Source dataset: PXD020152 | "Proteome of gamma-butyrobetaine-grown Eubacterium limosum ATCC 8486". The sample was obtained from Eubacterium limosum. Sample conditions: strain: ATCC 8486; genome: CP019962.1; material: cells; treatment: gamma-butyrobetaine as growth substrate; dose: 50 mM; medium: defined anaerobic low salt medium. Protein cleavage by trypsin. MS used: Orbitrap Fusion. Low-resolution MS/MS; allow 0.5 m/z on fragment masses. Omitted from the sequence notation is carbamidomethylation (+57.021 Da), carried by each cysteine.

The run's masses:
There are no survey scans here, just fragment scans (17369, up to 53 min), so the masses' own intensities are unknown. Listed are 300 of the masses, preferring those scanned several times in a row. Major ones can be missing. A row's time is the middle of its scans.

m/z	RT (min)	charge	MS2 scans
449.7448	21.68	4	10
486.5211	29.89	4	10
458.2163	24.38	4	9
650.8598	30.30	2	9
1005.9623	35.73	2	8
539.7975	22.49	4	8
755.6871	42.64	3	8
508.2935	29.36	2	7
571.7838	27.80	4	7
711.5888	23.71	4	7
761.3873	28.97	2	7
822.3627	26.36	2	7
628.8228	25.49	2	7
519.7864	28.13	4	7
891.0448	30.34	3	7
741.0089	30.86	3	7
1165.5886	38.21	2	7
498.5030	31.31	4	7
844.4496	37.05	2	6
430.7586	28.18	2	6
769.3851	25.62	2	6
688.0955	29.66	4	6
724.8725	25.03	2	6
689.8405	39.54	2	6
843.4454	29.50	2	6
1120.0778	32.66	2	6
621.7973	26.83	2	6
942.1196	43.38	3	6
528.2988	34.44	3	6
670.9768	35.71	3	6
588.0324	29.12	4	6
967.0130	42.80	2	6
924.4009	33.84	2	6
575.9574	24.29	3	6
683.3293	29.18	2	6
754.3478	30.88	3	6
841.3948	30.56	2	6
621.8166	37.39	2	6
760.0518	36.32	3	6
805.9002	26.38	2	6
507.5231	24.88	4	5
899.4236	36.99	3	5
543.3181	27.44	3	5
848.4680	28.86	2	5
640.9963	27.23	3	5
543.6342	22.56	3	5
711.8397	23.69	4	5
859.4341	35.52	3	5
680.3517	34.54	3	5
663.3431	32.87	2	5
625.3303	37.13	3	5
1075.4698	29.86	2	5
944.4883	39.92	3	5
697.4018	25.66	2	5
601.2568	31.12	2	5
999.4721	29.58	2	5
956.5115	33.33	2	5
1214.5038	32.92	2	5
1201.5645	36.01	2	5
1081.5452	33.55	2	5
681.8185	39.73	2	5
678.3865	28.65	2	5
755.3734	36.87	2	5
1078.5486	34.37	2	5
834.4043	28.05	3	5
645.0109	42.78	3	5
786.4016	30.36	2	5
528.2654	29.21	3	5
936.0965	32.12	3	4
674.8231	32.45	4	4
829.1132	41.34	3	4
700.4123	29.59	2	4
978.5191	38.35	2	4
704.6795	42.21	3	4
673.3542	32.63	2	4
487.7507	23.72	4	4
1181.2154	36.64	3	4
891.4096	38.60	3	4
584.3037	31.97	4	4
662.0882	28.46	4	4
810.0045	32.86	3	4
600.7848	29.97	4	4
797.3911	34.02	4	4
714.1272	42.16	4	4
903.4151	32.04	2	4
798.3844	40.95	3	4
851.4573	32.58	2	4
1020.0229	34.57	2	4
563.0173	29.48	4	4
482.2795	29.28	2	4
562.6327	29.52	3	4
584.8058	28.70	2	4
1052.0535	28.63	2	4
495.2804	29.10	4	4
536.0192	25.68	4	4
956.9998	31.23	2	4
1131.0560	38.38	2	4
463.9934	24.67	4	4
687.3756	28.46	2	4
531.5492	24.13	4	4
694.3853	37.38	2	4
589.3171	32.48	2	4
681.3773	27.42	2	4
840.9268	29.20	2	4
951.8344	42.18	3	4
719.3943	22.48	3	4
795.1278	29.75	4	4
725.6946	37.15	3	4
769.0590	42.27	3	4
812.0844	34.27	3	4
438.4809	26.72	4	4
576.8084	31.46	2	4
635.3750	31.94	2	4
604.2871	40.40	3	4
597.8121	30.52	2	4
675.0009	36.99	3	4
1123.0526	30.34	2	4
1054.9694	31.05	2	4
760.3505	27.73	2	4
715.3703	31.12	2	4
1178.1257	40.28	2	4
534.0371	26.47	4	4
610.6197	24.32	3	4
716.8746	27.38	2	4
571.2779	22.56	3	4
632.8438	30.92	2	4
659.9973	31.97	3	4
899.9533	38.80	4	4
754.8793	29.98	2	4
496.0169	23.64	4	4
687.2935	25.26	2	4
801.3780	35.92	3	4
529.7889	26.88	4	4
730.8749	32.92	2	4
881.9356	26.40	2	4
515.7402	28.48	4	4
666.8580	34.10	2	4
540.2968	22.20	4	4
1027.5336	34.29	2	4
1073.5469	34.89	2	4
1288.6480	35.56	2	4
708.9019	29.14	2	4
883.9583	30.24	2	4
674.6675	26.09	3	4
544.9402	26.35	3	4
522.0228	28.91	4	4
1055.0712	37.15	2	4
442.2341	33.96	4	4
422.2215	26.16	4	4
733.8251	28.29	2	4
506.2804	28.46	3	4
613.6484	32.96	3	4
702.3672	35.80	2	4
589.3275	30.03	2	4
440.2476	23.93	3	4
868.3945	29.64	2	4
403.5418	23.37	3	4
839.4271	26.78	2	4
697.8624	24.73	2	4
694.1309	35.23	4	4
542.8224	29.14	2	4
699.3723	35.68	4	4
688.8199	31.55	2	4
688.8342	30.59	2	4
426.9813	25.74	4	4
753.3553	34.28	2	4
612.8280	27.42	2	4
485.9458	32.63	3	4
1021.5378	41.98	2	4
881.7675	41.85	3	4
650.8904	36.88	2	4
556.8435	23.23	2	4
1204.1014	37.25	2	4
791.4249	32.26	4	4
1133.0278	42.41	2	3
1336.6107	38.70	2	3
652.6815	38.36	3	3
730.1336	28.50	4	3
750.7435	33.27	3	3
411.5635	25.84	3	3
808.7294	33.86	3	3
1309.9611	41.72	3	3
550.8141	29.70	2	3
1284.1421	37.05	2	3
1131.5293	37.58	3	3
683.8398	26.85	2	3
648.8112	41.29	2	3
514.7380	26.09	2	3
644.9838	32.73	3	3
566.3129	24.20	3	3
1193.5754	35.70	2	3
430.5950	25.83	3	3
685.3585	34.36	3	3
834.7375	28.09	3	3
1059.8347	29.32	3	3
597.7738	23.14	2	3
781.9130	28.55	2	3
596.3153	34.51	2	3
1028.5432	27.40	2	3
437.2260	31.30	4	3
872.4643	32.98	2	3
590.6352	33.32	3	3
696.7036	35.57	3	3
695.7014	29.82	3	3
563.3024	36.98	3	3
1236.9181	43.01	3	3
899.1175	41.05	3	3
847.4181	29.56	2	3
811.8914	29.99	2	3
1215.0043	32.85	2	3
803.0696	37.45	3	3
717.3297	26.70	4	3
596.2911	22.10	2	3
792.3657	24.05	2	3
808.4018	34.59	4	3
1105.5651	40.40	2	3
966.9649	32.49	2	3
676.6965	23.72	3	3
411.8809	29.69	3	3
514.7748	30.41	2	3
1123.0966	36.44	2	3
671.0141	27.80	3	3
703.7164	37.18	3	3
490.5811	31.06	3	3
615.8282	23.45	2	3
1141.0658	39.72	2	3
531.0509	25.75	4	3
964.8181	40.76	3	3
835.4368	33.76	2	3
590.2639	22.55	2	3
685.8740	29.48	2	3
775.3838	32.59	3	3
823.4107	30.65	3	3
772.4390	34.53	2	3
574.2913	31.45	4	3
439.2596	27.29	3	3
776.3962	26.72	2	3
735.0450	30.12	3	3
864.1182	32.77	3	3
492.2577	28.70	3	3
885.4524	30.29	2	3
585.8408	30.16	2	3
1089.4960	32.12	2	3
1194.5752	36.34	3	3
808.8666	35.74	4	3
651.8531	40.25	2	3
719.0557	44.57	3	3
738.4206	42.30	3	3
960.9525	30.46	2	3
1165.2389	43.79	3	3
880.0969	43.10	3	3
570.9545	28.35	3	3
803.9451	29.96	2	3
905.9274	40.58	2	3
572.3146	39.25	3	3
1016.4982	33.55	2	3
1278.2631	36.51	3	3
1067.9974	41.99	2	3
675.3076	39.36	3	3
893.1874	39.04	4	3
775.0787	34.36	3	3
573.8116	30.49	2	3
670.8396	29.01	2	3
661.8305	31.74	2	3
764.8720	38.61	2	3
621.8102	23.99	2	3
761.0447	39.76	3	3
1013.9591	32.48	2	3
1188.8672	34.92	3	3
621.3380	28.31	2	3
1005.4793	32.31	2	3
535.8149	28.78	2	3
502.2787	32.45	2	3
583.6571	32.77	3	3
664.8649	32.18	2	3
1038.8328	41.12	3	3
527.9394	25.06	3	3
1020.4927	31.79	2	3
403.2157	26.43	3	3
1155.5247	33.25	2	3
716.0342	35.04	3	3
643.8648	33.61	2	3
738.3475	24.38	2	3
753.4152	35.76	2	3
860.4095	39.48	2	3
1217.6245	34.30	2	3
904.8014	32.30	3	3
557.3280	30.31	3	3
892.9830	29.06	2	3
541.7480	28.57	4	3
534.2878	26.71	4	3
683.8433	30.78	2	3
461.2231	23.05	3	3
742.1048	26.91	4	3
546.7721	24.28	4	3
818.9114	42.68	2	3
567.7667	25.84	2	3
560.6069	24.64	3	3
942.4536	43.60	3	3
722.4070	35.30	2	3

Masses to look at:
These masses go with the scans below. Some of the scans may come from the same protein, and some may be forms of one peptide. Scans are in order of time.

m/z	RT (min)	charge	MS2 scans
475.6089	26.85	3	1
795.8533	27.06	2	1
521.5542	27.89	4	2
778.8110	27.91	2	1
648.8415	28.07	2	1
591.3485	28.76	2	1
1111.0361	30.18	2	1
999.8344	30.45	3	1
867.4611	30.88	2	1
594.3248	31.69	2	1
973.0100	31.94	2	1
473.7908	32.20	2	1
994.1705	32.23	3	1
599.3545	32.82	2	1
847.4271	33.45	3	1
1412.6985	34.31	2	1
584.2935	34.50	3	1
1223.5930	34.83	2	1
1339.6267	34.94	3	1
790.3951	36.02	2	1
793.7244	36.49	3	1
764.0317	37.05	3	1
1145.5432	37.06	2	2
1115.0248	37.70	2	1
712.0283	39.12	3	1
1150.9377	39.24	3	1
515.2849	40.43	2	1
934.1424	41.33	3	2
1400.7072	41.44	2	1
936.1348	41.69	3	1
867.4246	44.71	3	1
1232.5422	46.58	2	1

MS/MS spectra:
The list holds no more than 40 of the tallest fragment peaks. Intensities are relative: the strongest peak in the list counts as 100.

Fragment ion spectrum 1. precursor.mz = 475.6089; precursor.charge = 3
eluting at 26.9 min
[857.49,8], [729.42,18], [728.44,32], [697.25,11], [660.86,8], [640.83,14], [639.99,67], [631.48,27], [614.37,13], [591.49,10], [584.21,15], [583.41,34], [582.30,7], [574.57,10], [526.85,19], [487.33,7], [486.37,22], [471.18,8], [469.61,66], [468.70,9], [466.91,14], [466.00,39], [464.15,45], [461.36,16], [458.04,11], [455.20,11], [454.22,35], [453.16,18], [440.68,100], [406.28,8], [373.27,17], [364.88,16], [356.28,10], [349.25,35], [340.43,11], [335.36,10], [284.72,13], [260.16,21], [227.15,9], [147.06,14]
Marked peaks: 147.06 [y1 +K] | 260.16 [y2 +I] | 373.27 [y3 +L] | 486.37 [y4 +L] | 614.37 [y5 +Q] | 728.44 [y6 +N] | 364.88 [y6++] | 857.49 [y7 +E] | 591.49 [y10++ +NLP] | 471.18 [b4] | 284.72 [b5++ +P] | 697.25 [b6 +E] | 349.25 [b6++] | 406.28 [b7++ +N] | 526.85 [b9++ +QL] | 583.41 [b10++ +L] | 639.99 [b11++ +I] | 582.30 [y10-H2O++] | 453.16 [b4-H2O] | 454.22 [b4-NH3] | 461.36 [b8-H2O++] | 227.15 [b2-NH3 or b4-H2O++] | 469.61 [precursor-H2O+++] | 455.20 [b4-NH3 M+1] | 487.33 [y4 M+1] | 729.42 [y6 M+1]
Interpretation: DKNLPENQLLIK (99%)
From: Transcriptional regulator (B2M23_08245, A0AAC9W2V0)

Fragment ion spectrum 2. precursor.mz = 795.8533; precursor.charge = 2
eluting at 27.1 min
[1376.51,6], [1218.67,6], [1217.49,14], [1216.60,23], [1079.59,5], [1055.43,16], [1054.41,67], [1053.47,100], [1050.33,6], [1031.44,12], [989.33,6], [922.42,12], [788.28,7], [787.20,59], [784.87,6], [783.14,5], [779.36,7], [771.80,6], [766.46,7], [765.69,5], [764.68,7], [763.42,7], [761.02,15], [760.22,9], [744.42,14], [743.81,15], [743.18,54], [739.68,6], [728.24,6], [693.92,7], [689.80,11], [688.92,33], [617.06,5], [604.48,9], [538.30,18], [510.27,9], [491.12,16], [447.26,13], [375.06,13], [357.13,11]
Marked peaks: 1053.47 [y9] | 1216.60 [y10 +Y] | 1376.51 [y11 +C] | 688.92 [y11++] | 357.13 [b3-H2O] | 510.27 [a4] | 375.06 [b3 or y3] | 538.30 [b4 or y4] | 787.20 [precursor-H2O++] | 1054.41 [y9 M+1] | 1217.49 [y10 M+1]
Interpretation: ITCYPDSDTYDLK (99%)
From: DUF5067 domain-containing protein (B2M23_15485, A0AAC9QWE8)

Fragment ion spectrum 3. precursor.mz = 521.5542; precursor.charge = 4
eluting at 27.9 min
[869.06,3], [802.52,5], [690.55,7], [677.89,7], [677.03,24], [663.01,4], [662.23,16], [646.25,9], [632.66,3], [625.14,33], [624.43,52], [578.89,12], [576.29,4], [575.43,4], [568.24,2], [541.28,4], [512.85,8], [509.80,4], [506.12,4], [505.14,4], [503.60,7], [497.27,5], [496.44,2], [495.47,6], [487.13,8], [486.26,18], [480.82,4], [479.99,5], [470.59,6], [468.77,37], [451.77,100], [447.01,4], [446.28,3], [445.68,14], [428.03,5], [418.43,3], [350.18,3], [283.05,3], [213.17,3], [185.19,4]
Marked peaks: 575.43 [y5] | 646.25 [y6 +A] | 568.24 [y11++] | 690.55 [y13++ +DE] | 578.89 [y16+++ +LLK] | 624.43 [y17+++ +H] | 662.23 [y18+++ +L] | 213.17 [b2 +VL] | 350.18 [b3 +H] | 576.29 [b5 +LL] | 869.06 [b16++] | 185.19 [a2]
Interpretation: VLHLLKDEVPHGVAVEVTK (99%)
From: GTPase Era (era, A0AAC9QXW8)

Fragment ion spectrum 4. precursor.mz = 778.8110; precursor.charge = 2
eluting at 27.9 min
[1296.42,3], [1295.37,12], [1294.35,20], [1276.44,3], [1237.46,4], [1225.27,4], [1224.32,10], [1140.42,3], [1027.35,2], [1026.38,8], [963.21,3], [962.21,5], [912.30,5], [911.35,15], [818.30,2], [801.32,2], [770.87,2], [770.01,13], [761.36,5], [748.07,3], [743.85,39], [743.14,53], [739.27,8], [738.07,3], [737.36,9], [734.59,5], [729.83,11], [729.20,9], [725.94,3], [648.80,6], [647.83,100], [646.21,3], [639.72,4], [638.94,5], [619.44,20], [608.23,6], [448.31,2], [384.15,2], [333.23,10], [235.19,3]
Marked peaks: 333.23 [y2 +WK] | 448.31 [y3 +D] | 608.23 [y4 +C] | 739.27 [y5 +M] | 911.35 [y7 +GD] | 1026.38 [y8 +D] | 1140.42 [y9 +N] | 1237.46 [y10 +P] | 619.44 [y10++] | 1294.35 [y11 +G] | 647.83 [y11++] | 729.20 [y12++ +Y] | 646.21 [b6] | 818.30 [b8 +GD] | 1224.32 [b11 +MCD] | 1276.44 [y11-H2O] | 801.32 [b8-NH3] | 235.19 [a2] | 770.01 [precursor-H2O++] | 912.30 [y7 M+1] | 1027.35 [y8 M+1] | 1225.27 [b11 M+1] | 1295.37 [y11 M+1]
Interpretation: VYGPNDGDMCDWK (99%)
From: Dihydrodipicolinate reductase (B2M23_10835, A0AAC9QUR9)

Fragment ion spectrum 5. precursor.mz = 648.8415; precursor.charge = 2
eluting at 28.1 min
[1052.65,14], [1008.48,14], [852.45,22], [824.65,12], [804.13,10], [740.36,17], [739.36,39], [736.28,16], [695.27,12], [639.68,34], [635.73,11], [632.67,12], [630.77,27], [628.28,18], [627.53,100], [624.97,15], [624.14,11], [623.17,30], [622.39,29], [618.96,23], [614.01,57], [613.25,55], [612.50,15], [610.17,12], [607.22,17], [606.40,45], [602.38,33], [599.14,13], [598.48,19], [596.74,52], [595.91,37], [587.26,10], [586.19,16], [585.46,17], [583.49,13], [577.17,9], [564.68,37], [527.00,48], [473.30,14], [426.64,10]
Marked peaks: 473.30 [y5] | 602.38 [y6 +E] | 739.36 [y7 +H] | 852.45 [y8 +L] | 1052.65 [y10 +AE] | 527.00 [y10++] | 583.49 [y11++ +L] | 695.27 [b6] | 1008.48 [b9 +EAL] | 639.68 [precursor-H2O++] | 740.36 [y7 M+1]
Interpretation: MLAELHEALGGR (99%)
From: Radical SAM protein (B2M23_19360, A0AAC9QXU8)

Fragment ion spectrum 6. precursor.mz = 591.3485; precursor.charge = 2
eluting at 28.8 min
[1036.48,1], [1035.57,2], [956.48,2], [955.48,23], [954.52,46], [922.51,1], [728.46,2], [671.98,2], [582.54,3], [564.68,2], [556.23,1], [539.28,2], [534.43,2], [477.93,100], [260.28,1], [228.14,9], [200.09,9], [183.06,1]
Compared with scan 1, the neutral mass is about 243.12 Da lighter. Shared peaks include that scan's y2 and y6. Moved by the same mass: that scan's b4 to 228.14 (b2 here).
Marked peaks: 260.28 [y2 +IK] | 728.46 [y6] | 954.52 [y8 +PE] | 477.93 [y8++] | 228.14 [b2 +NL] | 922.51 [b8] | 1035.57 [b9 +I] | 200.09 [a2] | 582.54 [precursor-H2O++] | 955.48 [y8 M+1] | 1036.48 [b9 M+1]
Interpretation: NLPENQLLIK (99%)
From: Transcriptional regulator (B2M23_08245, A0AAC9W2V0)

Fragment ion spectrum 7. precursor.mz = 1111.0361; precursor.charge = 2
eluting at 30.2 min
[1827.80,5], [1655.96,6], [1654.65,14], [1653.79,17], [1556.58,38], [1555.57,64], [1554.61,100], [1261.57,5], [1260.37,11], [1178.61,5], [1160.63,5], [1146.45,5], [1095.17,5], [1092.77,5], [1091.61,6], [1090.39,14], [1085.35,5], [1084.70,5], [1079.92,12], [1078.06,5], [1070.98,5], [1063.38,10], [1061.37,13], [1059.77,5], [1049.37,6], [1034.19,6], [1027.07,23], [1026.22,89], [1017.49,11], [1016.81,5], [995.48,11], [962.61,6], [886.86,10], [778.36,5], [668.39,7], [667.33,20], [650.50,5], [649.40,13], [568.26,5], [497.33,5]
Marked peaks: 1554.61 [y14] | 1653.79 [y15 +V] | 1026.22 [y19++] | 1061.37 [y20++ +A] | 497.33 [b5] | 568.26 [b6 +A] | 667.33 [b7 +V] | 962.61 [b10 +PVV] | 1091.61 [b11 +E] | 649.40 [b7-H2O] | 650.50 [b7-H2O M+1] | 668.39 [b7 M+1] | 1092.77 [b11 M+1] | 1555.57 [y14 M+1] | 1654.65 [y15 M+1]
Interpretation: VAPQTAVPVVENCGTGMDTFK (90%)
From: Anthranilate phosphoribosyltransferase (trpD, A0AAC9W475)

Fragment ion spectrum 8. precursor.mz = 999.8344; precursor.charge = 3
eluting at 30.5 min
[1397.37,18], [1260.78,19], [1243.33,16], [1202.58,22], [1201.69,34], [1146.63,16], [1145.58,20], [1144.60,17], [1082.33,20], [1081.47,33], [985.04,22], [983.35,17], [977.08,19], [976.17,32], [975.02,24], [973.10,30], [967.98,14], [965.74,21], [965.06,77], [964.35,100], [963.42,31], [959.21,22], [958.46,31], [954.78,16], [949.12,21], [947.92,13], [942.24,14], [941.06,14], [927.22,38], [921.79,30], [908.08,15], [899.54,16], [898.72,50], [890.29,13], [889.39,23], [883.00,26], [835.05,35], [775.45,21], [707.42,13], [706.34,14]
Marked peaks: 706.34 [y6] | 1144.60 [y10] | 1201.69 [y11 +G] | 1243.33 [y23++] | 898.72 [b17++] | 927.22 [b18++ +G] | 1081.47 [b21++ +PVI] | 1260.78 [b24++ +ETQ] | 1397.37 [b26++ +CI] | 889.39 [b17-H2O++] | 1202.58 [y11 M+1]
Interpretation: RGNAIGM(+15.99)SSVVTTETFQGPVIETQCIGK as its M+1 isotope (90%)
From: Dihydrodipicolinate reductase (B2M23_10835, A0AAC9QUR9)

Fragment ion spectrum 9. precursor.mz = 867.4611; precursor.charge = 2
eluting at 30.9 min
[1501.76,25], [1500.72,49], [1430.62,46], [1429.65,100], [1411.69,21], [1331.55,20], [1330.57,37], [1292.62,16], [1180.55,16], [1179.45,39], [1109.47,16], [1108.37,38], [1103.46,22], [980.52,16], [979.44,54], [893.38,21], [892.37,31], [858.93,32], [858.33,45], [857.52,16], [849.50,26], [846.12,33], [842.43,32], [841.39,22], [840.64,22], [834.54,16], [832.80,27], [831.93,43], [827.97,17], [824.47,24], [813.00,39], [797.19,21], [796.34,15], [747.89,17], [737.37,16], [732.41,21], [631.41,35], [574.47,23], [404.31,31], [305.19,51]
Marked peaks: 305.19 [y3 +ASK] | 404.31 [y4 +V] | 574.47 [y6 +GL] | 631.41 [y7 +G] | 732.41 [y8 +T] | 892.37 [y9 +C] | 979.44 [y10 +S] | 1108.37 [y11 +E] | 1179.45 [y12 +A] | 1292.62 [y13 +L] | 842.43 [b9] | 1103.46 [b11 +CT] | 1330.57 [b14 +GGL] | 1429.65 [b15 +V] | 1500.72 [b16 +A] | 737.37 [b8-H2O] | 824.47 [b9-H2O] | 1411.69 [b15-H2O] | 858.33 [precursor-H2O++] | 893.38 [y9 M+1] | 980.52 [y10 M+1] | 1109.47 [y11 M+1] | 1180.55 [y12 M+1] | 1331.55 [b14 M+1] | 1430.62 [b15 M+1] | 1501.76 [b16 M+1]
Interpretation: GLTVALAESCTGGLVASK (99%)
From: Putative competence-damage inducible protein (cinA, A0AAC9W4G7)

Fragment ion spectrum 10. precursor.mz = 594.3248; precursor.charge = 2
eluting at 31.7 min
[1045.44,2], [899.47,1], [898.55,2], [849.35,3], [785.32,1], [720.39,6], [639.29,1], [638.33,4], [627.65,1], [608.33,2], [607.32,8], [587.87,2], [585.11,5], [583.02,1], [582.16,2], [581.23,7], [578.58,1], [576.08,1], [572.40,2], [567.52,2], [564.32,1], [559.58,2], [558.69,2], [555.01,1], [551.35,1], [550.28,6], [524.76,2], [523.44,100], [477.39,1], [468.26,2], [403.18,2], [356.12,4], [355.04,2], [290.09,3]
Marked peaks: 290.09 [y2 +DR] | 403.18 [y3 +L] | 550.28 [y4 +F] | 607.32 [y5 +G] | 720.39 [y6 +I] | 849.35 [y7 +E] | 1045.44 [y9 +PV] | 523.44 [y9++] | 468.26 [b5] | 581.23 [b6 +I] | 638.33 [b7 +G] | 551.35 [y4 M+1] | 582.16 [b6 M+1] | 608.33 [y5 M+1] | 639.29 [b7 M+1]
Interpretation: AAPVEIGFLDR (99%)
From: Propanediol utilization protein (B2M23_12230, A0A0U2VPX0)

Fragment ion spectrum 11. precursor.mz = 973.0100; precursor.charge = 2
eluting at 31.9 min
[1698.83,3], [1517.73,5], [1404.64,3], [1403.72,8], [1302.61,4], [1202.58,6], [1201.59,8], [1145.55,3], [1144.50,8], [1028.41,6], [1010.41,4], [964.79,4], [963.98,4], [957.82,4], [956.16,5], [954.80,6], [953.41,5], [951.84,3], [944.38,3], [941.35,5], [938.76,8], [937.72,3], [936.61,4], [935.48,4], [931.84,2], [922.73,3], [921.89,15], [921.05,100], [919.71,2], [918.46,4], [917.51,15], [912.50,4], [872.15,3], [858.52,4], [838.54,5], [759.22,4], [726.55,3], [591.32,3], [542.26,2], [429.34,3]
Marked peaks: 591.32 [y5] | 917.51 [y8 +PTQ] | 1144.50 [y11 +GLG] | 1201.59 [y12 +G] | 1302.61 [y13 +T] | 1403.72 [y14 +T] | 872.15 [y17++ +LII] | 429.34 [b4] | 542.26 [b5 +I] | 858.52 [b9] | 1028.41 [b11 +LG] | 726.55 [b7-H2O] | 953.41 [b10-H2O] | 1010.41 [b11-H2O] | 963.98 [precursor-H2O++] | 918.46 [y8 M+1] | 1145.55 [y11 M+1] | 1202.58 [y12 M+1] | 1404.64 [y14 M+1]
Interpretation: SDLIITTGGLGPTQDDLTK (99%)
From: Putative competence-damage inducible protein (cinA, A0AAC9W4G7)

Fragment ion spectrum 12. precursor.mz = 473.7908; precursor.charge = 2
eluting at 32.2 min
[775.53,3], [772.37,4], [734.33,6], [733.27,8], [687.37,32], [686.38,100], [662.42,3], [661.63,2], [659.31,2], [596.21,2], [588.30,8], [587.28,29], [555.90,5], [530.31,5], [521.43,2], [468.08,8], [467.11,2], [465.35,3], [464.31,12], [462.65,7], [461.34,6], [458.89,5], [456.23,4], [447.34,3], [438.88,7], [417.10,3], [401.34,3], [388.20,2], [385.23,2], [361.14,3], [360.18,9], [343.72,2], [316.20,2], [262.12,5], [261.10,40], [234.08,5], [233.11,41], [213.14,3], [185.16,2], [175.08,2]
Marked peaks: 175.08 [y1 +R] | 401.34 [y3 +LI] | 530.31 [y4 +E] | 587.28 [y5 +G] | 686.38 [y6 +V] | 343.72 [y6++] | 261.10 [b2 +FI] | 360.18 [b3 +V] | 417.10 [b4 +G] | 659.31 [b6 +EL] | 772.37 [b7 +I] | 233.11 [a2] | 361.14 [b3 M+1] | 588.30 [y5 M+1] | 687.37 [y6 M+1]
Interpretation: FIVGELIR (99%)
From: GTPase Era (era, A0AAC9QXW8)

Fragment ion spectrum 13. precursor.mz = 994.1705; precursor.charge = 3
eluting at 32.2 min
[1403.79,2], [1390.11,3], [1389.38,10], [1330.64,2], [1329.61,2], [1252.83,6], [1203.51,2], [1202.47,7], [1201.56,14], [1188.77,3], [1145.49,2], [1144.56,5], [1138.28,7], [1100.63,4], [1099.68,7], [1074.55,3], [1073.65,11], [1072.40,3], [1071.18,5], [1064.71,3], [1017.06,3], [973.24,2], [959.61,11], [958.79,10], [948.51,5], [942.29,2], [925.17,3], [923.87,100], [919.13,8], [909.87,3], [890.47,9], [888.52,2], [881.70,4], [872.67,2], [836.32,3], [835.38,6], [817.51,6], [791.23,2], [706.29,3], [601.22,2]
Marked peaks: 706.29 [y6] | 835.38 [y7 +E] | 948.51 [y8 +I] | 1144.56 [y10 +PV] | 1201.56 [y11 +G] | 1329.61 [y12 +Q] | 890.47 [b17++] | 919.13 [b18++ +G] | 1017.06 [b20++ +PV] | 1073.65 [b21++ +I] | 1138.28 [b22++ +E] | 1188.77 [b23++ +T] | 1252.83 [b24++ +Q] | 1389.38 [b26++ +CI] | 909.87 [b18-H2O++] | 958.79 [b19-H2O++ or b19-NH3++] | 836.32 [y7 M+1] | 1145.49 [y10 M+1] | 1202.47 [y11 M+1] | 1330.64 [y12 M+1]
Interpretation: RGNAIGMSSVVTTETFQGPVIETQCIGK (90%)
From: Dihydrodipicolinate reductase (B2M23_10835, A0AAC9QUR9)

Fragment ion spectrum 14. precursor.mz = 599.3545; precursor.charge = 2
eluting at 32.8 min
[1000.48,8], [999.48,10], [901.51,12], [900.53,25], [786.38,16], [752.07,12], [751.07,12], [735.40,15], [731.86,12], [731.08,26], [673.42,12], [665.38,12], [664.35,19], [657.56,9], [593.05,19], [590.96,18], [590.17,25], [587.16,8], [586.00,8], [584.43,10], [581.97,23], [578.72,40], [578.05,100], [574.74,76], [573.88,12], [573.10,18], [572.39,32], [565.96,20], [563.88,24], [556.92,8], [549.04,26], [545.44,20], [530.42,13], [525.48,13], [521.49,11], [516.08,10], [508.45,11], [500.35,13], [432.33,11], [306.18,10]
Marked peaks: 432.33 [y3 +WVK] | 545.44 [y4 +L] | 673.42 [y5 +Q] | 786.38 [y6 +L] | 900.53 [y7 +N] | 999.48 [y8 +V] | 500.35 [y8++] | 549.04 [y9++ +P] | 525.48 [b5] | 901.51 [y7 M+1] | 1000.48 [y8 M+1]
Interpretation: TPVNLQLWVK (99%)
From: GTPase Era (era, A0AAC9QXW8)

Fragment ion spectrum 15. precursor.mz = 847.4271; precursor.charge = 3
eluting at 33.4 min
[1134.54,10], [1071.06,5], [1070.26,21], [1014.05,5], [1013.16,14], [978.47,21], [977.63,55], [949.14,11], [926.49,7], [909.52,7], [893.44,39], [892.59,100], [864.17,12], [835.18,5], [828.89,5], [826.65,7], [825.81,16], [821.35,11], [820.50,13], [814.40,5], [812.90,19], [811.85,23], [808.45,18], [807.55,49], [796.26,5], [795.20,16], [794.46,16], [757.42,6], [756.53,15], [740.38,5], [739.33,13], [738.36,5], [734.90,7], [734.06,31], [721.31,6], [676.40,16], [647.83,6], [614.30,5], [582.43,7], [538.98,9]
Marked peaks: 582.43 [y11++] | 647.83 [y12++ +M] | 676.40 [y13++ +G] | 734.06 [y14++ +N(+0.98)] | 807.55 [y15++ +F] | 864.17 [y16++ +I] | 892.59 [y17++ +G] | 949.14 [y18++ +I] | 977.63 [y19++ +G] | 1013.16 [y20++ +A] | 1070.26 [y21++ +N] | 1134.54 [y22++ +E] | 794.46 [y23+++ +I] | 756.53 [b8] | 926.49 [b10 +GI] | 738.36 [b8-H2O] | 739.33 [b8-NH3] | 909.52 [b10-NH3] | 538.98 [y10++ or y15+++] | 740.38 [b8-NH3 M+1] | 757.42 [b8 M+1]
Interpretation: ASIENAGIGIFN(+0.98)GMSPEVHPTALGR as its M+1 isotope (85%); else none of these (15%)
From: Anthranilate phosphoribosyltransferase (trpD, A0AAC9W475)

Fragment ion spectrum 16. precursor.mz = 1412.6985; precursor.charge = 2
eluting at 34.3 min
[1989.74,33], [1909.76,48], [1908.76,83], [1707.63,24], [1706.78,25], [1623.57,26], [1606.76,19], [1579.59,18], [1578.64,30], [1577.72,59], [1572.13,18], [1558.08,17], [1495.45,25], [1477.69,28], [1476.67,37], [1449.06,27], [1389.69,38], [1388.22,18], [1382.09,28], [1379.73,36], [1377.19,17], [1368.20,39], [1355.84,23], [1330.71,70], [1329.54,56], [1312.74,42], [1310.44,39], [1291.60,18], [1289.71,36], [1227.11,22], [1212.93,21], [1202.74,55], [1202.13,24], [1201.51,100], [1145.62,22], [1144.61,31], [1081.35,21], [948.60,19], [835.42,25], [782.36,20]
Relative to scan 13, the neutral mass is about 156.11 Da lighter. Shared peaks include that scan's y7, y8, y10, y11 and y12.
Marked peaks: 835.42 [y7] | 948.60 [y8 +I] | 1144.61 [y10 +PV] | 1201.51 [y11 +G] | 1329.54 [y12 +Q] | 1476.67 [y13 +F] | 1577.72 [y14 +T] | 1706.78 [y15 +E] | 1908.76 [y17 +TT] | 1291.60 [y24++] | 1495.45 [b15] | 1623.57 [b16 +Q] | 1989.74 [b20] | 1606.76 [b16-NH3] | 1145.62 [y10 M+1] | 1578.64 [y14 M+1] | 1707.63 [y15 M+1] | 1909.76 [y17 M+1]
Interpretation: GNAIGMSSVVTTETFQGPVIETQCIGK (90%)
From: Dihydrodipicolinate reductase (B2M23_10835, A0AAC9QUR9)

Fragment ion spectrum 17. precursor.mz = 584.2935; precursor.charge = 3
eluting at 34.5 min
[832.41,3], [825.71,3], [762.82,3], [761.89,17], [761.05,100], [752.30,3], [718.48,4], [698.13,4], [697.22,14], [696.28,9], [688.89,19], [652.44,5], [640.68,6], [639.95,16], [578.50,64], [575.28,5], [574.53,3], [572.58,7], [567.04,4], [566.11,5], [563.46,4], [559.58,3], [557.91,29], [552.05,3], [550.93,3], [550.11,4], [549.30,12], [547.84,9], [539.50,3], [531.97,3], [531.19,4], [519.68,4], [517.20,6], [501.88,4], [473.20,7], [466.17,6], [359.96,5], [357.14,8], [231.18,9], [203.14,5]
Marked peaks: 832.41 [y6] | 466.17 [y7++ +V] | 547.84 [y8++ +Y] | 639.95 [y10++ +IA] | 696.28 [y11++ +L] | 761.05 [y12++ +E] | 231.18 [b2 +TE] | 473.20 [b4 +EL] | 203.14 [a2] | 578.50 [precursor-H2O+++]
Interpretation: TEELIAYVDEHYLR (99%)
From: FAD-dependent oxidoreductase (B2M23_03045, A0AAC9QRJ3)

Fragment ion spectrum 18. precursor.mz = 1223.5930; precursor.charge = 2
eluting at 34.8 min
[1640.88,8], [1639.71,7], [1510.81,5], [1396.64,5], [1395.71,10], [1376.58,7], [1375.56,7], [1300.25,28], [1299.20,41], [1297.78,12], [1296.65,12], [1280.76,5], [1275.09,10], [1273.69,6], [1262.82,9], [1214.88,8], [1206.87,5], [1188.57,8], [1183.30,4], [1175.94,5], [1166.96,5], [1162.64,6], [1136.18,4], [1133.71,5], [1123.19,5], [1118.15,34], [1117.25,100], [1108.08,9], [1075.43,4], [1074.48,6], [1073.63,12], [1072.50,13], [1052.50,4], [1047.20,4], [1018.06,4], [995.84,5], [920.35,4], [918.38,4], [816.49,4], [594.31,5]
Marked peaks: 816.49 [y7] | 1133.71 [y10 +SET] | 1296.65 [y11 +Y] | 1395.71 [y12 +V] | 1510.81 [y13 +D] | 1639.71 [y14 +E] | 1117.25 [y19++] | 1108.08 [y19-H2O++] | 918.38 [b8-H2O] | 1396.64 [y12 M+1] | 1640.88 [y14 M+1]
Interpretation: NVPFFSDEDVYSETLGETIKR (90%)
From: Dihydrodipicolinate reductase (B2M23_10835, A0AAC9QUR9)

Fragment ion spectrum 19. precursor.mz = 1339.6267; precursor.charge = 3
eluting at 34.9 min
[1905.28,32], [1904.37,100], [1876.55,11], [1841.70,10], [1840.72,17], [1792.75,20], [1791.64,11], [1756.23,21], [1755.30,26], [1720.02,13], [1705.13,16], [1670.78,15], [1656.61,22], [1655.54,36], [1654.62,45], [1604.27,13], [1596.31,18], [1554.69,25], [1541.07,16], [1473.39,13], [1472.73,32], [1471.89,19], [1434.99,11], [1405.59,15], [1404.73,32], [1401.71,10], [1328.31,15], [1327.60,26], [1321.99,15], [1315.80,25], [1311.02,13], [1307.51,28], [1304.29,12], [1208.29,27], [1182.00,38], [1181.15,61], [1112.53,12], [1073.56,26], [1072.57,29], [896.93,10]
Marked peaks: 1307.51 [y11] | 1654.62 [y14 +PSY] | 1112.53 [y19++] | 1181.15 [y20++ +H] | 1705.13 [y29++] | 1840.72 [y32++ +GLT] | 1904.37 [y34++ +GA] | 1315.80 [y35+++ +H] | 1792.75 [b17] | 896.93 [b17++] | 1404.73 [b26++] | 1554.69 [b28++ +WN] | 1720.02 [b31++ +SNE] | 1755.30 [y30++ or b32++] | 1655.54 [y14 M+1]
Interpretation: AHGAGLTAEEFEEQ(+0.98)IAHPETLEPSYVWNSNEALCSK as its M+1 isotope (70%); else AHGAGLTAEEFEEQIAHPETLEPSYVWNSNEALCSK as its M+2 isotope (20%)
A deamidated peptide is hard to tell from a heavier isotope of the unmodified one.
From: Dihydrodipicolinate reductase (B2M23_10835, A0AAC9QUR9)

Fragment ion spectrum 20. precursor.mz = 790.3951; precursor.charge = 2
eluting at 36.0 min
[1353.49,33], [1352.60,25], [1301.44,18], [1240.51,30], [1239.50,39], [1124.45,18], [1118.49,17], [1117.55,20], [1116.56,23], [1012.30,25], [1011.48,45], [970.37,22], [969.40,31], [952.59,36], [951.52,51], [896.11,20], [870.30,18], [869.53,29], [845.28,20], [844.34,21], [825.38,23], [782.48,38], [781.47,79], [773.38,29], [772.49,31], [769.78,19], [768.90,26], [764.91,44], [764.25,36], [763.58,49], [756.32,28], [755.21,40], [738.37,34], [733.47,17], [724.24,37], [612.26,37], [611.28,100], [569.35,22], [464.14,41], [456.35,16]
Marked peaks: 464.14 [y3 +CER] | 611.28 [y4 +F] | 724.24 [y5 +I] | 825.38 [y6 +T] | 1011.48 [y8 +DA] | 1124.45 [y9 +I] | 1239.50 [y10 +D] | 1352.60 [y11 +I] | 733.47 [y12++ +I] | 456.35 [b4] | 569.35 [b5 +I] | 755.21 [b7 +DA] | 969.40 [b9 +TI] | 1116.56 [b10 +F] | 951.52 [b9-H2O] | 781.47 [precursor-H2O++] | 612.26 [y4 M+1] | 952.59 [b9-H2O M+1] | 970.37 [b9 M+1] | 1012.30 [y8 M+1] | 1117.55 [b10 M+1] | 1240.51 [y10 M+1]
Interpretation: NIIDIDATIFCER (99%)
From: GTPase Era (era, A0AAC9QXW8)

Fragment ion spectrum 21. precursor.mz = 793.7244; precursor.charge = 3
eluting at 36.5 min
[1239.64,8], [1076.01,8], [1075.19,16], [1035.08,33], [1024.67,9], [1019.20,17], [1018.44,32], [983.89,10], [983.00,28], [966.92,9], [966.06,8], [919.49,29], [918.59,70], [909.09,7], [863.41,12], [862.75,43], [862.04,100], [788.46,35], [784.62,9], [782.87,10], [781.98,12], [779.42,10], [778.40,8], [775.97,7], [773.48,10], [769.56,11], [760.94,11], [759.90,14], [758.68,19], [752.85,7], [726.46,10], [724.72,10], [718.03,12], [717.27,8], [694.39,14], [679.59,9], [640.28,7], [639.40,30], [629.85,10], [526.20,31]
Marked peaks: 629.85 [y10++] | 694.39 [y11++ +E] | 788.46 [y13++ +GM] | 862.04 [y14++ +F] | 918.59 [y15++ +I] | 983.00 [y16++ +E] | 1018.44 [y17++ +A] | 679.59 [y17+++] | 1075.19 [y18++ +I] | 717.27 [y18+++] | 779.42 [y13-H2O++] | 639.40 [b6-H2O] | 526.20 [y13+++ or b5-H2O] | 640.28 [b6-H2O M+1]
Interpretation: ETIAEIFGMEMEQRPEIVEK (90%)
From: Putative competence-damage inducible protein (cinA, A0AAC9W4G7)

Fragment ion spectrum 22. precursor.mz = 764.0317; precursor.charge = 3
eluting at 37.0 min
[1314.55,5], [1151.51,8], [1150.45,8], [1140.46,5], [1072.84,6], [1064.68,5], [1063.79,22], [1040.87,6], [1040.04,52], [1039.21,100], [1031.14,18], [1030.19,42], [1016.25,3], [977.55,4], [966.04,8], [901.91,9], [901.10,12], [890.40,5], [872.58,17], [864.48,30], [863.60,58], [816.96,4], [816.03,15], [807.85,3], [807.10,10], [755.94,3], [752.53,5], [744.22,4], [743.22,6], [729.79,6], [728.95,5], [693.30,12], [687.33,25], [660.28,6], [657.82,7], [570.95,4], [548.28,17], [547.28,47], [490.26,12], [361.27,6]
Compared with scan 18, this peptide measures about 156.10 Da lighter. Moved by the same mass, divided by the ion's charge: that scan's y7 to 660.28 (y6 here), y10 to 977.55 (y9 here), y11 to 1140.46 (y10 here), y19++ to 1039.21 (y18++ here).
Marked peaks: 361.27 [y3 +TIK] | 490.26 [y4 +E] | 547.28 [y5 +G] | 660.28 [y6 +L] | 890.40 [y8 +ET] | 977.55 [y9 +S] | 1140.46 [y10 +Y] | 570.95 [y10++] | 1039.21 [y18++] | 1150.45 [b10] | 816.03 [b14++] | 872.58 [b15++ +L] | 901.10 [b16++ +G] | 1030.19 [y18-H2O++] | 807.10 [b14-H2O++] | 863.60 [b15-H2O++] | 548.28 [y5 M+1] | 1151.51 [b10 M+1]
Interpretation: NVPFFSDEDVYSETLGETIK (90%)
From: Dihydrodipicolinate reductase (B2M23_10835, A0AAC9QUR9)

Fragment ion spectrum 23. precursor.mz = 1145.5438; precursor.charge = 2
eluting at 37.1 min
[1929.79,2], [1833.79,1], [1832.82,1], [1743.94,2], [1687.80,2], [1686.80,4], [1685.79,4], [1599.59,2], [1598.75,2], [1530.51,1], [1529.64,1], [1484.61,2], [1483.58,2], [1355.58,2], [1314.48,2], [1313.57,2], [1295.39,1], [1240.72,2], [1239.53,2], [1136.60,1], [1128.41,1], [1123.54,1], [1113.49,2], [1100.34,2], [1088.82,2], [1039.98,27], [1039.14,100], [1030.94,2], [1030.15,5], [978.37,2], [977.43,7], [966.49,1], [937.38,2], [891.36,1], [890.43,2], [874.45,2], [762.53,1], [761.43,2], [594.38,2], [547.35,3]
The same neutral mass as scan 22, in a different charge state and at about the same time. The peaks in common include scan 22's y5, y8, y9 and y18++.
Marked peaks: 547.35 [y5] | 761.43 [y7 +TL] | 890.43 [y8 +E] | 977.43 [y9 +S] | 1483.58 [y13] | 1598.75 [y14 +D] | 1685.79 [y15 +S] | 1039.14 [y18++ +PFF] | 1313.57 [b11] | 1529.64 [b13 +SE] | 1929.79 [b17] | 1030.15 [y18-H2O++] | 762.53 [y7 M+1] | 891.36 [y8 M+1] | 978.37 [y9 M+1] | 1314.48 [b11 M+1] | 1484.61 [y13 M+1] | 1530.51 [b13 M+1] | 1599.59 [y14 M+1] | 1686.80 [y15 M+1]
Interpretation: NVPFFSDEDVYSETLGETIK (99%)
From: Dihydrodipicolinate reductase (B2M23_10835, A0AAC9QUR9)

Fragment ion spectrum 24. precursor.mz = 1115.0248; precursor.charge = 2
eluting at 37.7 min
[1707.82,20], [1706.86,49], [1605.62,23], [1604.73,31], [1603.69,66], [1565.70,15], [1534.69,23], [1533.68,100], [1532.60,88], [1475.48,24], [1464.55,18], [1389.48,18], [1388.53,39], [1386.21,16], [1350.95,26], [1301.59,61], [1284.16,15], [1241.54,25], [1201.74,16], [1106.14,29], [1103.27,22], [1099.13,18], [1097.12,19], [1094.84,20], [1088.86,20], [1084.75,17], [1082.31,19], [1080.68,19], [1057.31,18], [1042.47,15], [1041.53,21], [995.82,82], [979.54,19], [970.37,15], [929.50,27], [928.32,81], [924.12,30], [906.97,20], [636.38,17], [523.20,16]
Marked peaks: 523.20 [y4] | 636.38 [y5 +I] | 928.32 [y7 +YE] | 1041.53 [y8 +I] | 1241.54 [y10 +EA] | 1388.53 [y11 +F] | 1475.48 [y12 +S] | 1532.60 [y13 +G] | 1603.69 [y14 +A] | 1301.59 [b14] | 1464.55 [b15 +Y] | 1706.86 [b17 +EI] | 970.37 [b11-H2O] | 1565.70 [a16] | 1106.14 [precursor-H2O++] | 929.50 [y7 M+1] | 1042.47 [y8 M+1] | 1389.48 [y11 M+1] | 1533.68 [y13 M+1] | 1604.73 [y14 M+1] | 1707.82 [b17 M+1]
Interpretation: GPTAAEVAGSFEAIYEIDTCK (99%)
From: Anthranilate phosphoribosyltransferase (trpD, A0AAC9W475)

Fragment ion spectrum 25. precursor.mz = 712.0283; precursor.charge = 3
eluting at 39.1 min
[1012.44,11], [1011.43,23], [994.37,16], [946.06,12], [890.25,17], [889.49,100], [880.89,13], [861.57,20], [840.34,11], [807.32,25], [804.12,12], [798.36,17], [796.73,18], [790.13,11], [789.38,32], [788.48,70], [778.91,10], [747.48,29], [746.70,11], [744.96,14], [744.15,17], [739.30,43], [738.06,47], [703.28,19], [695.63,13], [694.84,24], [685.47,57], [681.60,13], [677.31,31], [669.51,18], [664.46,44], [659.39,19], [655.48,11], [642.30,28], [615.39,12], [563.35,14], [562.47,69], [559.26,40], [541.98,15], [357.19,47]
Marked peaks: 357.19 [y3 +PIK] | 642.30 [y6 +DGI] | 798.36 [y8 +GV] | 562.47 [y11++ +PDL] | 664.46 [y13++ +GF] | 738.06 [y14++ +F] | 788.48 [y15++ +T] | 559.26 [b5] | 807.32 [b7 +TF] | 1011.43 [b9 +GF] | 746.70 [b14++] | 889.49 [b17++ +DGI] | 655.48 [y13-H2O++] | 994.37 [b9-NH3 or b19++] | 1012.44 [b9 M+1]
Interpretation: SEDNITFGFPDLGVDGIPIK (90%)
From: HicB-like antitoxin of toxin-antitoxin system domain-containing protein (B2M23_12690, A0AAC9QVF1)

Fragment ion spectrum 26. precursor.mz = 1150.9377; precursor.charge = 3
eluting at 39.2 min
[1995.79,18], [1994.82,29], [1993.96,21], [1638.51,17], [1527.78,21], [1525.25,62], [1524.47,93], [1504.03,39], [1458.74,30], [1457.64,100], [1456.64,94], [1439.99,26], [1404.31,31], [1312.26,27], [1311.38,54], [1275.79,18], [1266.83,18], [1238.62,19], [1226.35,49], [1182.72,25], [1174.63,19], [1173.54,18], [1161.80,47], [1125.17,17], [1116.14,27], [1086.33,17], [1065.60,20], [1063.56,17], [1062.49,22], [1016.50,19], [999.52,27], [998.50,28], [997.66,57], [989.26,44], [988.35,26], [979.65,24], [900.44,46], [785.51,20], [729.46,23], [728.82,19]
Marked peaks: 785.51 [y8] | 900.44 [y9 +D] | 1173.54 [y12 +SSV] | 1456.64 [y14 +PW] | 728.82 [y14++] | 1527.78 [y15 +A] | 1161.80 [y22++] | 1311.38 [y25++ +GIE] | 1524.47 [y29++] | 1016.50 [y29+++] | 1993.96 [b19] | 997.66 [b19++] | 1182.72 [b22++ +PWS] | 1275.79 [b24++ +SV] | 1404.31 [b27++ +DAA] | 1439.99 [b28++ +A] | 1504.03 [b29++ +Q] | 1638.51 [b32++ +GIV] | 1266.83 [b24-H2O++] | 999.52 [y10 or b10] | 1226.35 [y23++ or b23++] | 1457.64 [y14 M+1] | 1994.82 [b19 M+1]
Interpretation: STLTPESLGIEPGRLEELAPWSSVDAAAQGIVR as its M+1 isotope (90%)
From: Anthranilate phosphoribosyltransferase (trpD, A0AAC9W475)

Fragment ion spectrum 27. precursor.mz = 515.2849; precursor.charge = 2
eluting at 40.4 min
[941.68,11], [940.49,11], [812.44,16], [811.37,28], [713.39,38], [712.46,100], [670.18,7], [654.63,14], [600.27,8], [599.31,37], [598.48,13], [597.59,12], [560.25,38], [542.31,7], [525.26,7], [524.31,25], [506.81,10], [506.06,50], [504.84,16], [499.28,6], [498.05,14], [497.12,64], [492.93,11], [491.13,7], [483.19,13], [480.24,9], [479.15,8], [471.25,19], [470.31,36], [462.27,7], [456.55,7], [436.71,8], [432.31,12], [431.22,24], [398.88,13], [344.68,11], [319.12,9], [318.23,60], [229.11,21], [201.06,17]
Marked peaks: 318.23 [y3 +VEA] | 431.22 [y4 +I] | 560.25 [y5 +E] | 470.31 [b4] | 599.31 [b5 +E] | 712.46 [b6 +I] | 811.37 [b7 +V] | 940.49 [b8 +E] | 201.06 [y2-H2O] | 542.31 [y5-H2O] | 506.06 [precursor-H2O++] | 600.27 [b5 M+1] | 713.39 [b6 M+1] | 812.44 [b7 M+1]
Interpretation: GLWIEIVEA (99%)
From: HicB-like antitoxin of toxin-antitoxin system domain-containing protein (B2M23_12690, A0AAC9QVF1)

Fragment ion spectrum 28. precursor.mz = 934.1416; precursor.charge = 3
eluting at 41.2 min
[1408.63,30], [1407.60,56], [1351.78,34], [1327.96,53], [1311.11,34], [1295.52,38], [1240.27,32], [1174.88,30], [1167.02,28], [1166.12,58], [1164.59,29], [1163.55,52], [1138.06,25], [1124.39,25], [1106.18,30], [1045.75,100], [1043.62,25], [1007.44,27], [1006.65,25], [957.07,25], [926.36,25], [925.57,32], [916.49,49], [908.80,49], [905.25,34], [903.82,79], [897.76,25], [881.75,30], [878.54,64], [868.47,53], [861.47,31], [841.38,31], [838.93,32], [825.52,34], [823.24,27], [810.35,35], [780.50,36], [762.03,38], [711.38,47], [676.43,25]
Marked peaks: 878.54 [y8] | 1163.55 [y11 +DIG] | 1351.78 [y13 +GM] | 881.75 [y17++] | 1045.75 [y20++ +DVN] | 1138.06 [y22++ +AI] | 1166.12 [y23++ +G] | 711.38 [b8] | 925.57 [b10 +DV] | 1327.96 [b27++] | 1164.59 [y11 M+1]
Interpretation: GAEIVGAIDVNPDVVGMDIGDFAELGVK (90%)
From: Dihydrodipicolinate reductase (B2M23_10835, A0AAC9QUR9)

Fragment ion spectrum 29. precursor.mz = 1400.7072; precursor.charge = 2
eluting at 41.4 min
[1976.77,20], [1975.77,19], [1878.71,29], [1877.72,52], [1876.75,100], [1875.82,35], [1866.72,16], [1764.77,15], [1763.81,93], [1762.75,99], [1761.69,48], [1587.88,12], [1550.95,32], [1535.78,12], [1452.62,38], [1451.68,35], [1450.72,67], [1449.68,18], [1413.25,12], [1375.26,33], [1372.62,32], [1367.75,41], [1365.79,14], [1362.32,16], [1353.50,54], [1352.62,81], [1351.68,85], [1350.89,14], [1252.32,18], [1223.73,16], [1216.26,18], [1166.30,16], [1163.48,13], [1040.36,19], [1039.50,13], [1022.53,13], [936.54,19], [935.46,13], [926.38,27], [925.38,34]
The same neutral mass as scan 28, in a different charge state and at about the same time. The peaks in common include scan 28's b10, y11, y13 and y23++.
Marked peaks: 935.46 [y9] | 1163.48 [y11 +DI] | 1351.68 [y13 +GM] | 1450.72 [y14 +V] | 1761.69 [y17 +PDV] | 1875.82 [y18 +N] | 1166.30 [y23++] | 1372.62 [y27++] | 925.38 [b10] | 1039.50 [b11 +N] | 1449.68 [b15] | 1022.53 [b11-NH3] | 1223.73 [a13] | 1352.62 [y13 M+1] | 1451.68 [y14 M+1]
Interpretation: GAEIVGAIDVNPDVVGMDIGDFAELGVK (90%)
From: Dihydrodipicolinate reductase (B2M23_10835, A0AAC9QUR9)

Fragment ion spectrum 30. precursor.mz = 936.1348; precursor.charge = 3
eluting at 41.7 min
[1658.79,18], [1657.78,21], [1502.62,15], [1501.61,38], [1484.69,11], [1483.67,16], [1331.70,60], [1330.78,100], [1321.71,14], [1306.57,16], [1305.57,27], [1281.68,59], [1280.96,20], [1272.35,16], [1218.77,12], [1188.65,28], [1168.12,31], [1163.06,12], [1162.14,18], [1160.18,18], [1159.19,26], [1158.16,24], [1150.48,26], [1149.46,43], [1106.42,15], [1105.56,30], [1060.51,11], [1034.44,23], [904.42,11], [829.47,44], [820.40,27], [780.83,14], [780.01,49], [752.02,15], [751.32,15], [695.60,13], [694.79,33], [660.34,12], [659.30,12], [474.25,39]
Marked peaks: 474.25 [y4] | 660.34 [y6 +SV] | 820.40 [y7 +C] | 1034.44 [y9 +VD] | 1149.46 [y10 +D] | 1305.57 [y12 +GV] | 1168.12 [y22++] | 1188.65 [b12] | 659.30 [b13++ +E] | 694.79 [b14++ +A] | 1501.61 [b15 +L] | 751.32 [b15++] | 780.01 [b16++ +G] | 1657.78 [b17 +V] | 829.47 [b17++] | 1280.96 [b25++] | 1330.78 [b26++ +V] | 1159.19 [y22-H2O++] | 1483.67 [b15-H2O] | 1158.16 [b23-H2O++] | 1321.71 [b26-H2O++] | 1150.48 [y10 M+1] | 1306.57 [y12 M+1] | 1484.69 [b15-H2O M+1] | 1502.62 [b15 M+1] | 1658.79 [b17 M+1]
Interpretation: ALTSVCGTIDAVEALGVDVDCSVDIVK (50%); else ALTSVCGTIDAVEALGVDVDCSVEVVK (40%)
More than one peptide fits the precursor and some of the fragments.
From: Anthranilate phosphoribosyltransferase (trpD, A0AAC9W475), if the peptide is right

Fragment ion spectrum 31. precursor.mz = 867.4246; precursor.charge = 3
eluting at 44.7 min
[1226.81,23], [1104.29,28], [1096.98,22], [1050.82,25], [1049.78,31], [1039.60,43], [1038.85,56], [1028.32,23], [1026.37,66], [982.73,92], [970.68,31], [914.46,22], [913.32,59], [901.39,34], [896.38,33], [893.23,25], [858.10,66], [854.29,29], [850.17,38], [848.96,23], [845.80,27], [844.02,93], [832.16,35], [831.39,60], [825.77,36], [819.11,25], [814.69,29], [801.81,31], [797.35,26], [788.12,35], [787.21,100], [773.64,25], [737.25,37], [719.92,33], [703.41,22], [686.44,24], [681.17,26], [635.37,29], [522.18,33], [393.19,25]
Marked peaks: 393.19 [y3 +DMK] | 522.18 [y4 +E] | 635.37 [y5 +L] | 913.32 [y7 +DY] | 1026.37 [y8 +L] | 686.44 [b7] | 681.17 [b14++] | 737.25 [b15++ +L] | 787.21 [b16++ +V] | 901.39 [b18++ +LD] | 982.73 [b19++ +Y] | 1038.85 [b20++ +L] | 1226.81 [b23++ +EDM] | 819.11 [y14-H2O++] | 1096.98 [y20-NH3++ or y20-H2O++] | 914.46 [y7 M+1]
Interpretation: DGDTIALNSGSTVELVLDYLEDMK as its M+2 isotope (85%); else none of these (15%)
From: DeoR family transcriptional regulator (B2M23_15110, A0AAC9QVZ6)

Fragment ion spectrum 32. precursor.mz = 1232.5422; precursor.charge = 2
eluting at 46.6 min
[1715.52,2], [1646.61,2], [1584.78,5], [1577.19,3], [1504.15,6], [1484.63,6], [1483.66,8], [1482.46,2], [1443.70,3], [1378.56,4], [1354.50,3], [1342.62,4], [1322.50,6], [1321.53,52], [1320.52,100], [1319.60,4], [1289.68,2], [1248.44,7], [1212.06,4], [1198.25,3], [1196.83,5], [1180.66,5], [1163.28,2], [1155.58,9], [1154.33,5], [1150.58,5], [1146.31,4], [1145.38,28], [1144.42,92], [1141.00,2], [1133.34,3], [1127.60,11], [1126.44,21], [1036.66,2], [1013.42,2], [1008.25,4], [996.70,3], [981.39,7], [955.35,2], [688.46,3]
Marked peaks: 1320.52 [y10] | 1483.66 [y11 +Y] | 1584.78 [y12 +T] | 981.39 [b8] | 1144.42 [b9 +Y] | 1354.50 [b11 +PI] | 1126.44 [b9-H2O] | 1127.60 [b9-H2O M+1] | 1145.38 [b9 M+1] | 1321.53 [y10 M+1] | 1484.63 [y11 M+1]
Interpretation: MEPVEYMTYPIQYYVDEFF (90%)
From: Dihydrodipicolinate reductase (B2M23_10835, A0AAC9QUR9)

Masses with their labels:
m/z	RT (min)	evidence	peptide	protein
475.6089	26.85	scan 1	DKNLPENQLLIK	Transcriptional regulator (A0AAC9W2V0)
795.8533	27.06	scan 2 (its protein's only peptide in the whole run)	ITCYPDSDTYDLK	DUF5067 domain-containing protein (A0AAC9QWE8) (rests on one peptide)
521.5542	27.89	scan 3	VLHLLKDEVPHGVAVEVTK	era
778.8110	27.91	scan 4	VYGPNDGDMCDWK	Dihydrodipicolinate reductase (A0AAC9QUR9)
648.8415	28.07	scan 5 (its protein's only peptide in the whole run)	MLAELHEALGGR	Radical SAM protein (A0AAC9QXU8) (rests on one peptide)
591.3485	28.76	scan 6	NLPENQLLIK	Transcriptional regulator (A0AAC9W2V0)
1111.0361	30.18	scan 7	VAPQTAVPVVENCGTGMDTFK	trpD
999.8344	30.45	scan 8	RGNAIGM(+15.99)SSVVTTETFQGPVIETQCIGK as its M+1 isotope	Dihydrodipicolinate reductase (A0AAC9QUR9)
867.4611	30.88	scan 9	GLTVALAESCTGGLVASK	cinA
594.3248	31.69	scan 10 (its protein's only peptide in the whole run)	AAPVEIGFLDR	Propanediol utilization protein (A0A0U2VPX0) (rests on one peptide)
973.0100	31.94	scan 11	SDLIITTGGLGPTQDDLTK	cinA
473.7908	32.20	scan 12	FIVGELIR	era
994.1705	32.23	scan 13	RGNAIGMSSVVTTETFQGPVIETQCIGK	Dihydrodipicolinate reductase (A0AAC9QUR9)
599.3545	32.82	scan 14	TPVNLQLWVK	era
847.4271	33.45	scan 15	ASIENAGIGIFN(+0.98)GMSPEVHPTALGR as its M+1 isotope	trpD
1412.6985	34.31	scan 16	GNAIGMSSVVTTETFQGPVIETQCIGK	Dihydrodipicolinate reductase (A0AAC9QUR9)
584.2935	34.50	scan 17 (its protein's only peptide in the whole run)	TEELIAYVDEHYLR	FAD-dependent oxidoreductase (A0AAC9QRJ3) (rests on one peptide)
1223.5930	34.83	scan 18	NVPFFSDEDVYSETLGETIKR	Dihydrodipicolinate reductase (A0AAC9QUR9)
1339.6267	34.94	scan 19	AHGAGLTAEEFEEQ(+0.98)IAHPETLEPSYVWNSNEALCSK as its M+1 isotope (uncertain)	Dihydrodipicolinate reductase (A0AAC9QUR9)
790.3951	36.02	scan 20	NIIDIDATIFCER	era
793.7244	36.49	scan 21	ETIAEIFGMEMEQRPEIVEK	cinA
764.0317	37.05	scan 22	NVPFFSDEDVYSETLGETIK	Dihydrodipicolinate reductase (A0AAC9QUR9)
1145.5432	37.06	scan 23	NVPFFSDEDVYSETLGETIK	Dihydrodipicolinate reductase (A0AAC9QUR9)
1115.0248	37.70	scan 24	GPTAAEVAGSFEAIYEIDTCK	trpD
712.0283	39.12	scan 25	SEDNITFGFPDLGVDGIPIK	HicB-like antitoxin of toxin-antitoxin system domain-containing protein (A0AAC9QVF1)
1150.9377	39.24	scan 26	STLTPESLGIEPGRLEELAPWSSVDAAAQGIVR as its M+1 isotope	trpD
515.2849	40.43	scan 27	GLWIEIVEA	HicB-like antitoxin of toxin-antitoxin system domain-containing protein (A0AAC9QVF1)
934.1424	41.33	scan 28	GAEIVGAIDVNPDVVGMDIGDFAELGVK	Dihydrodipicolinate reductase (A0AAC9QUR9)
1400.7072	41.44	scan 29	GAEIVGAIDVNPDVVGMDIGDFAELGVK	Dihydrodipicolinate reductase (A0AAC9QUR9)
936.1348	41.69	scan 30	ALTSVCGTIDAVEALGVDVDCSVDIVK (uncertain)	trpD, if the peptide is right
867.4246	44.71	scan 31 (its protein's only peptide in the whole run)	DGDTIALNSGSTVELVLDYLEDMK as its M+2 isotope	DeoR family transcriptional regulator (A0AAC9QVZ6) (rests on one peptide)
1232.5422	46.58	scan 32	MEPVEYMTYPIQYYVDEFF	Dihydrodipicolinate reductase (A0AAC9QUR9)

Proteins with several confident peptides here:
- Scans 1 and 6: 2 peptides of Transcriptional regulator (B2M23_08245, A0AAC9W2V0). These scans cover residues 57-68 of its 139 residues.
- Scans 3, 12, 14 and 20: 4 peptides of GTPase Era (era, A0AAC9QXW8). These scans cover residues 196-203, 206-224, 232-244 and 276-285 of its 304 residues.
- Scans 4, 8, 13, 16, 18, 19, 22, 23, 28, 29 and 32: 8 peptides of Dihydrodipicolinate reductase (B2M23_10835, A0AAC9QUR9). These scans cover residues 28-55, 178-213, 225-285 and 329-347 of its 347 residues.
- Scans 7, 15, 24 and 26: 4 peptides of Anthranilate phosphoribosyltransferase (trpD, A0AAC9W475). These scans cover residues 55-96, 149-173 and 259-291 of its 369 residues. Scan 30 may belong here too.
- Scans 9, 11 and 21: 3 peptides of Putative competence-damage inducible protein (cinA, A0AAC9W4G7). These scans cover residues 60-98 and 269-286 of its 413 residues.
- Scans 25 and 27: 2 peptides of HicB-like antitoxin of toxin-antitoxin system domain-containing protein (B2M23_12690, A0AAC9QVF1). These scans cover residues 19-38 and 84-92 of its 92 residues.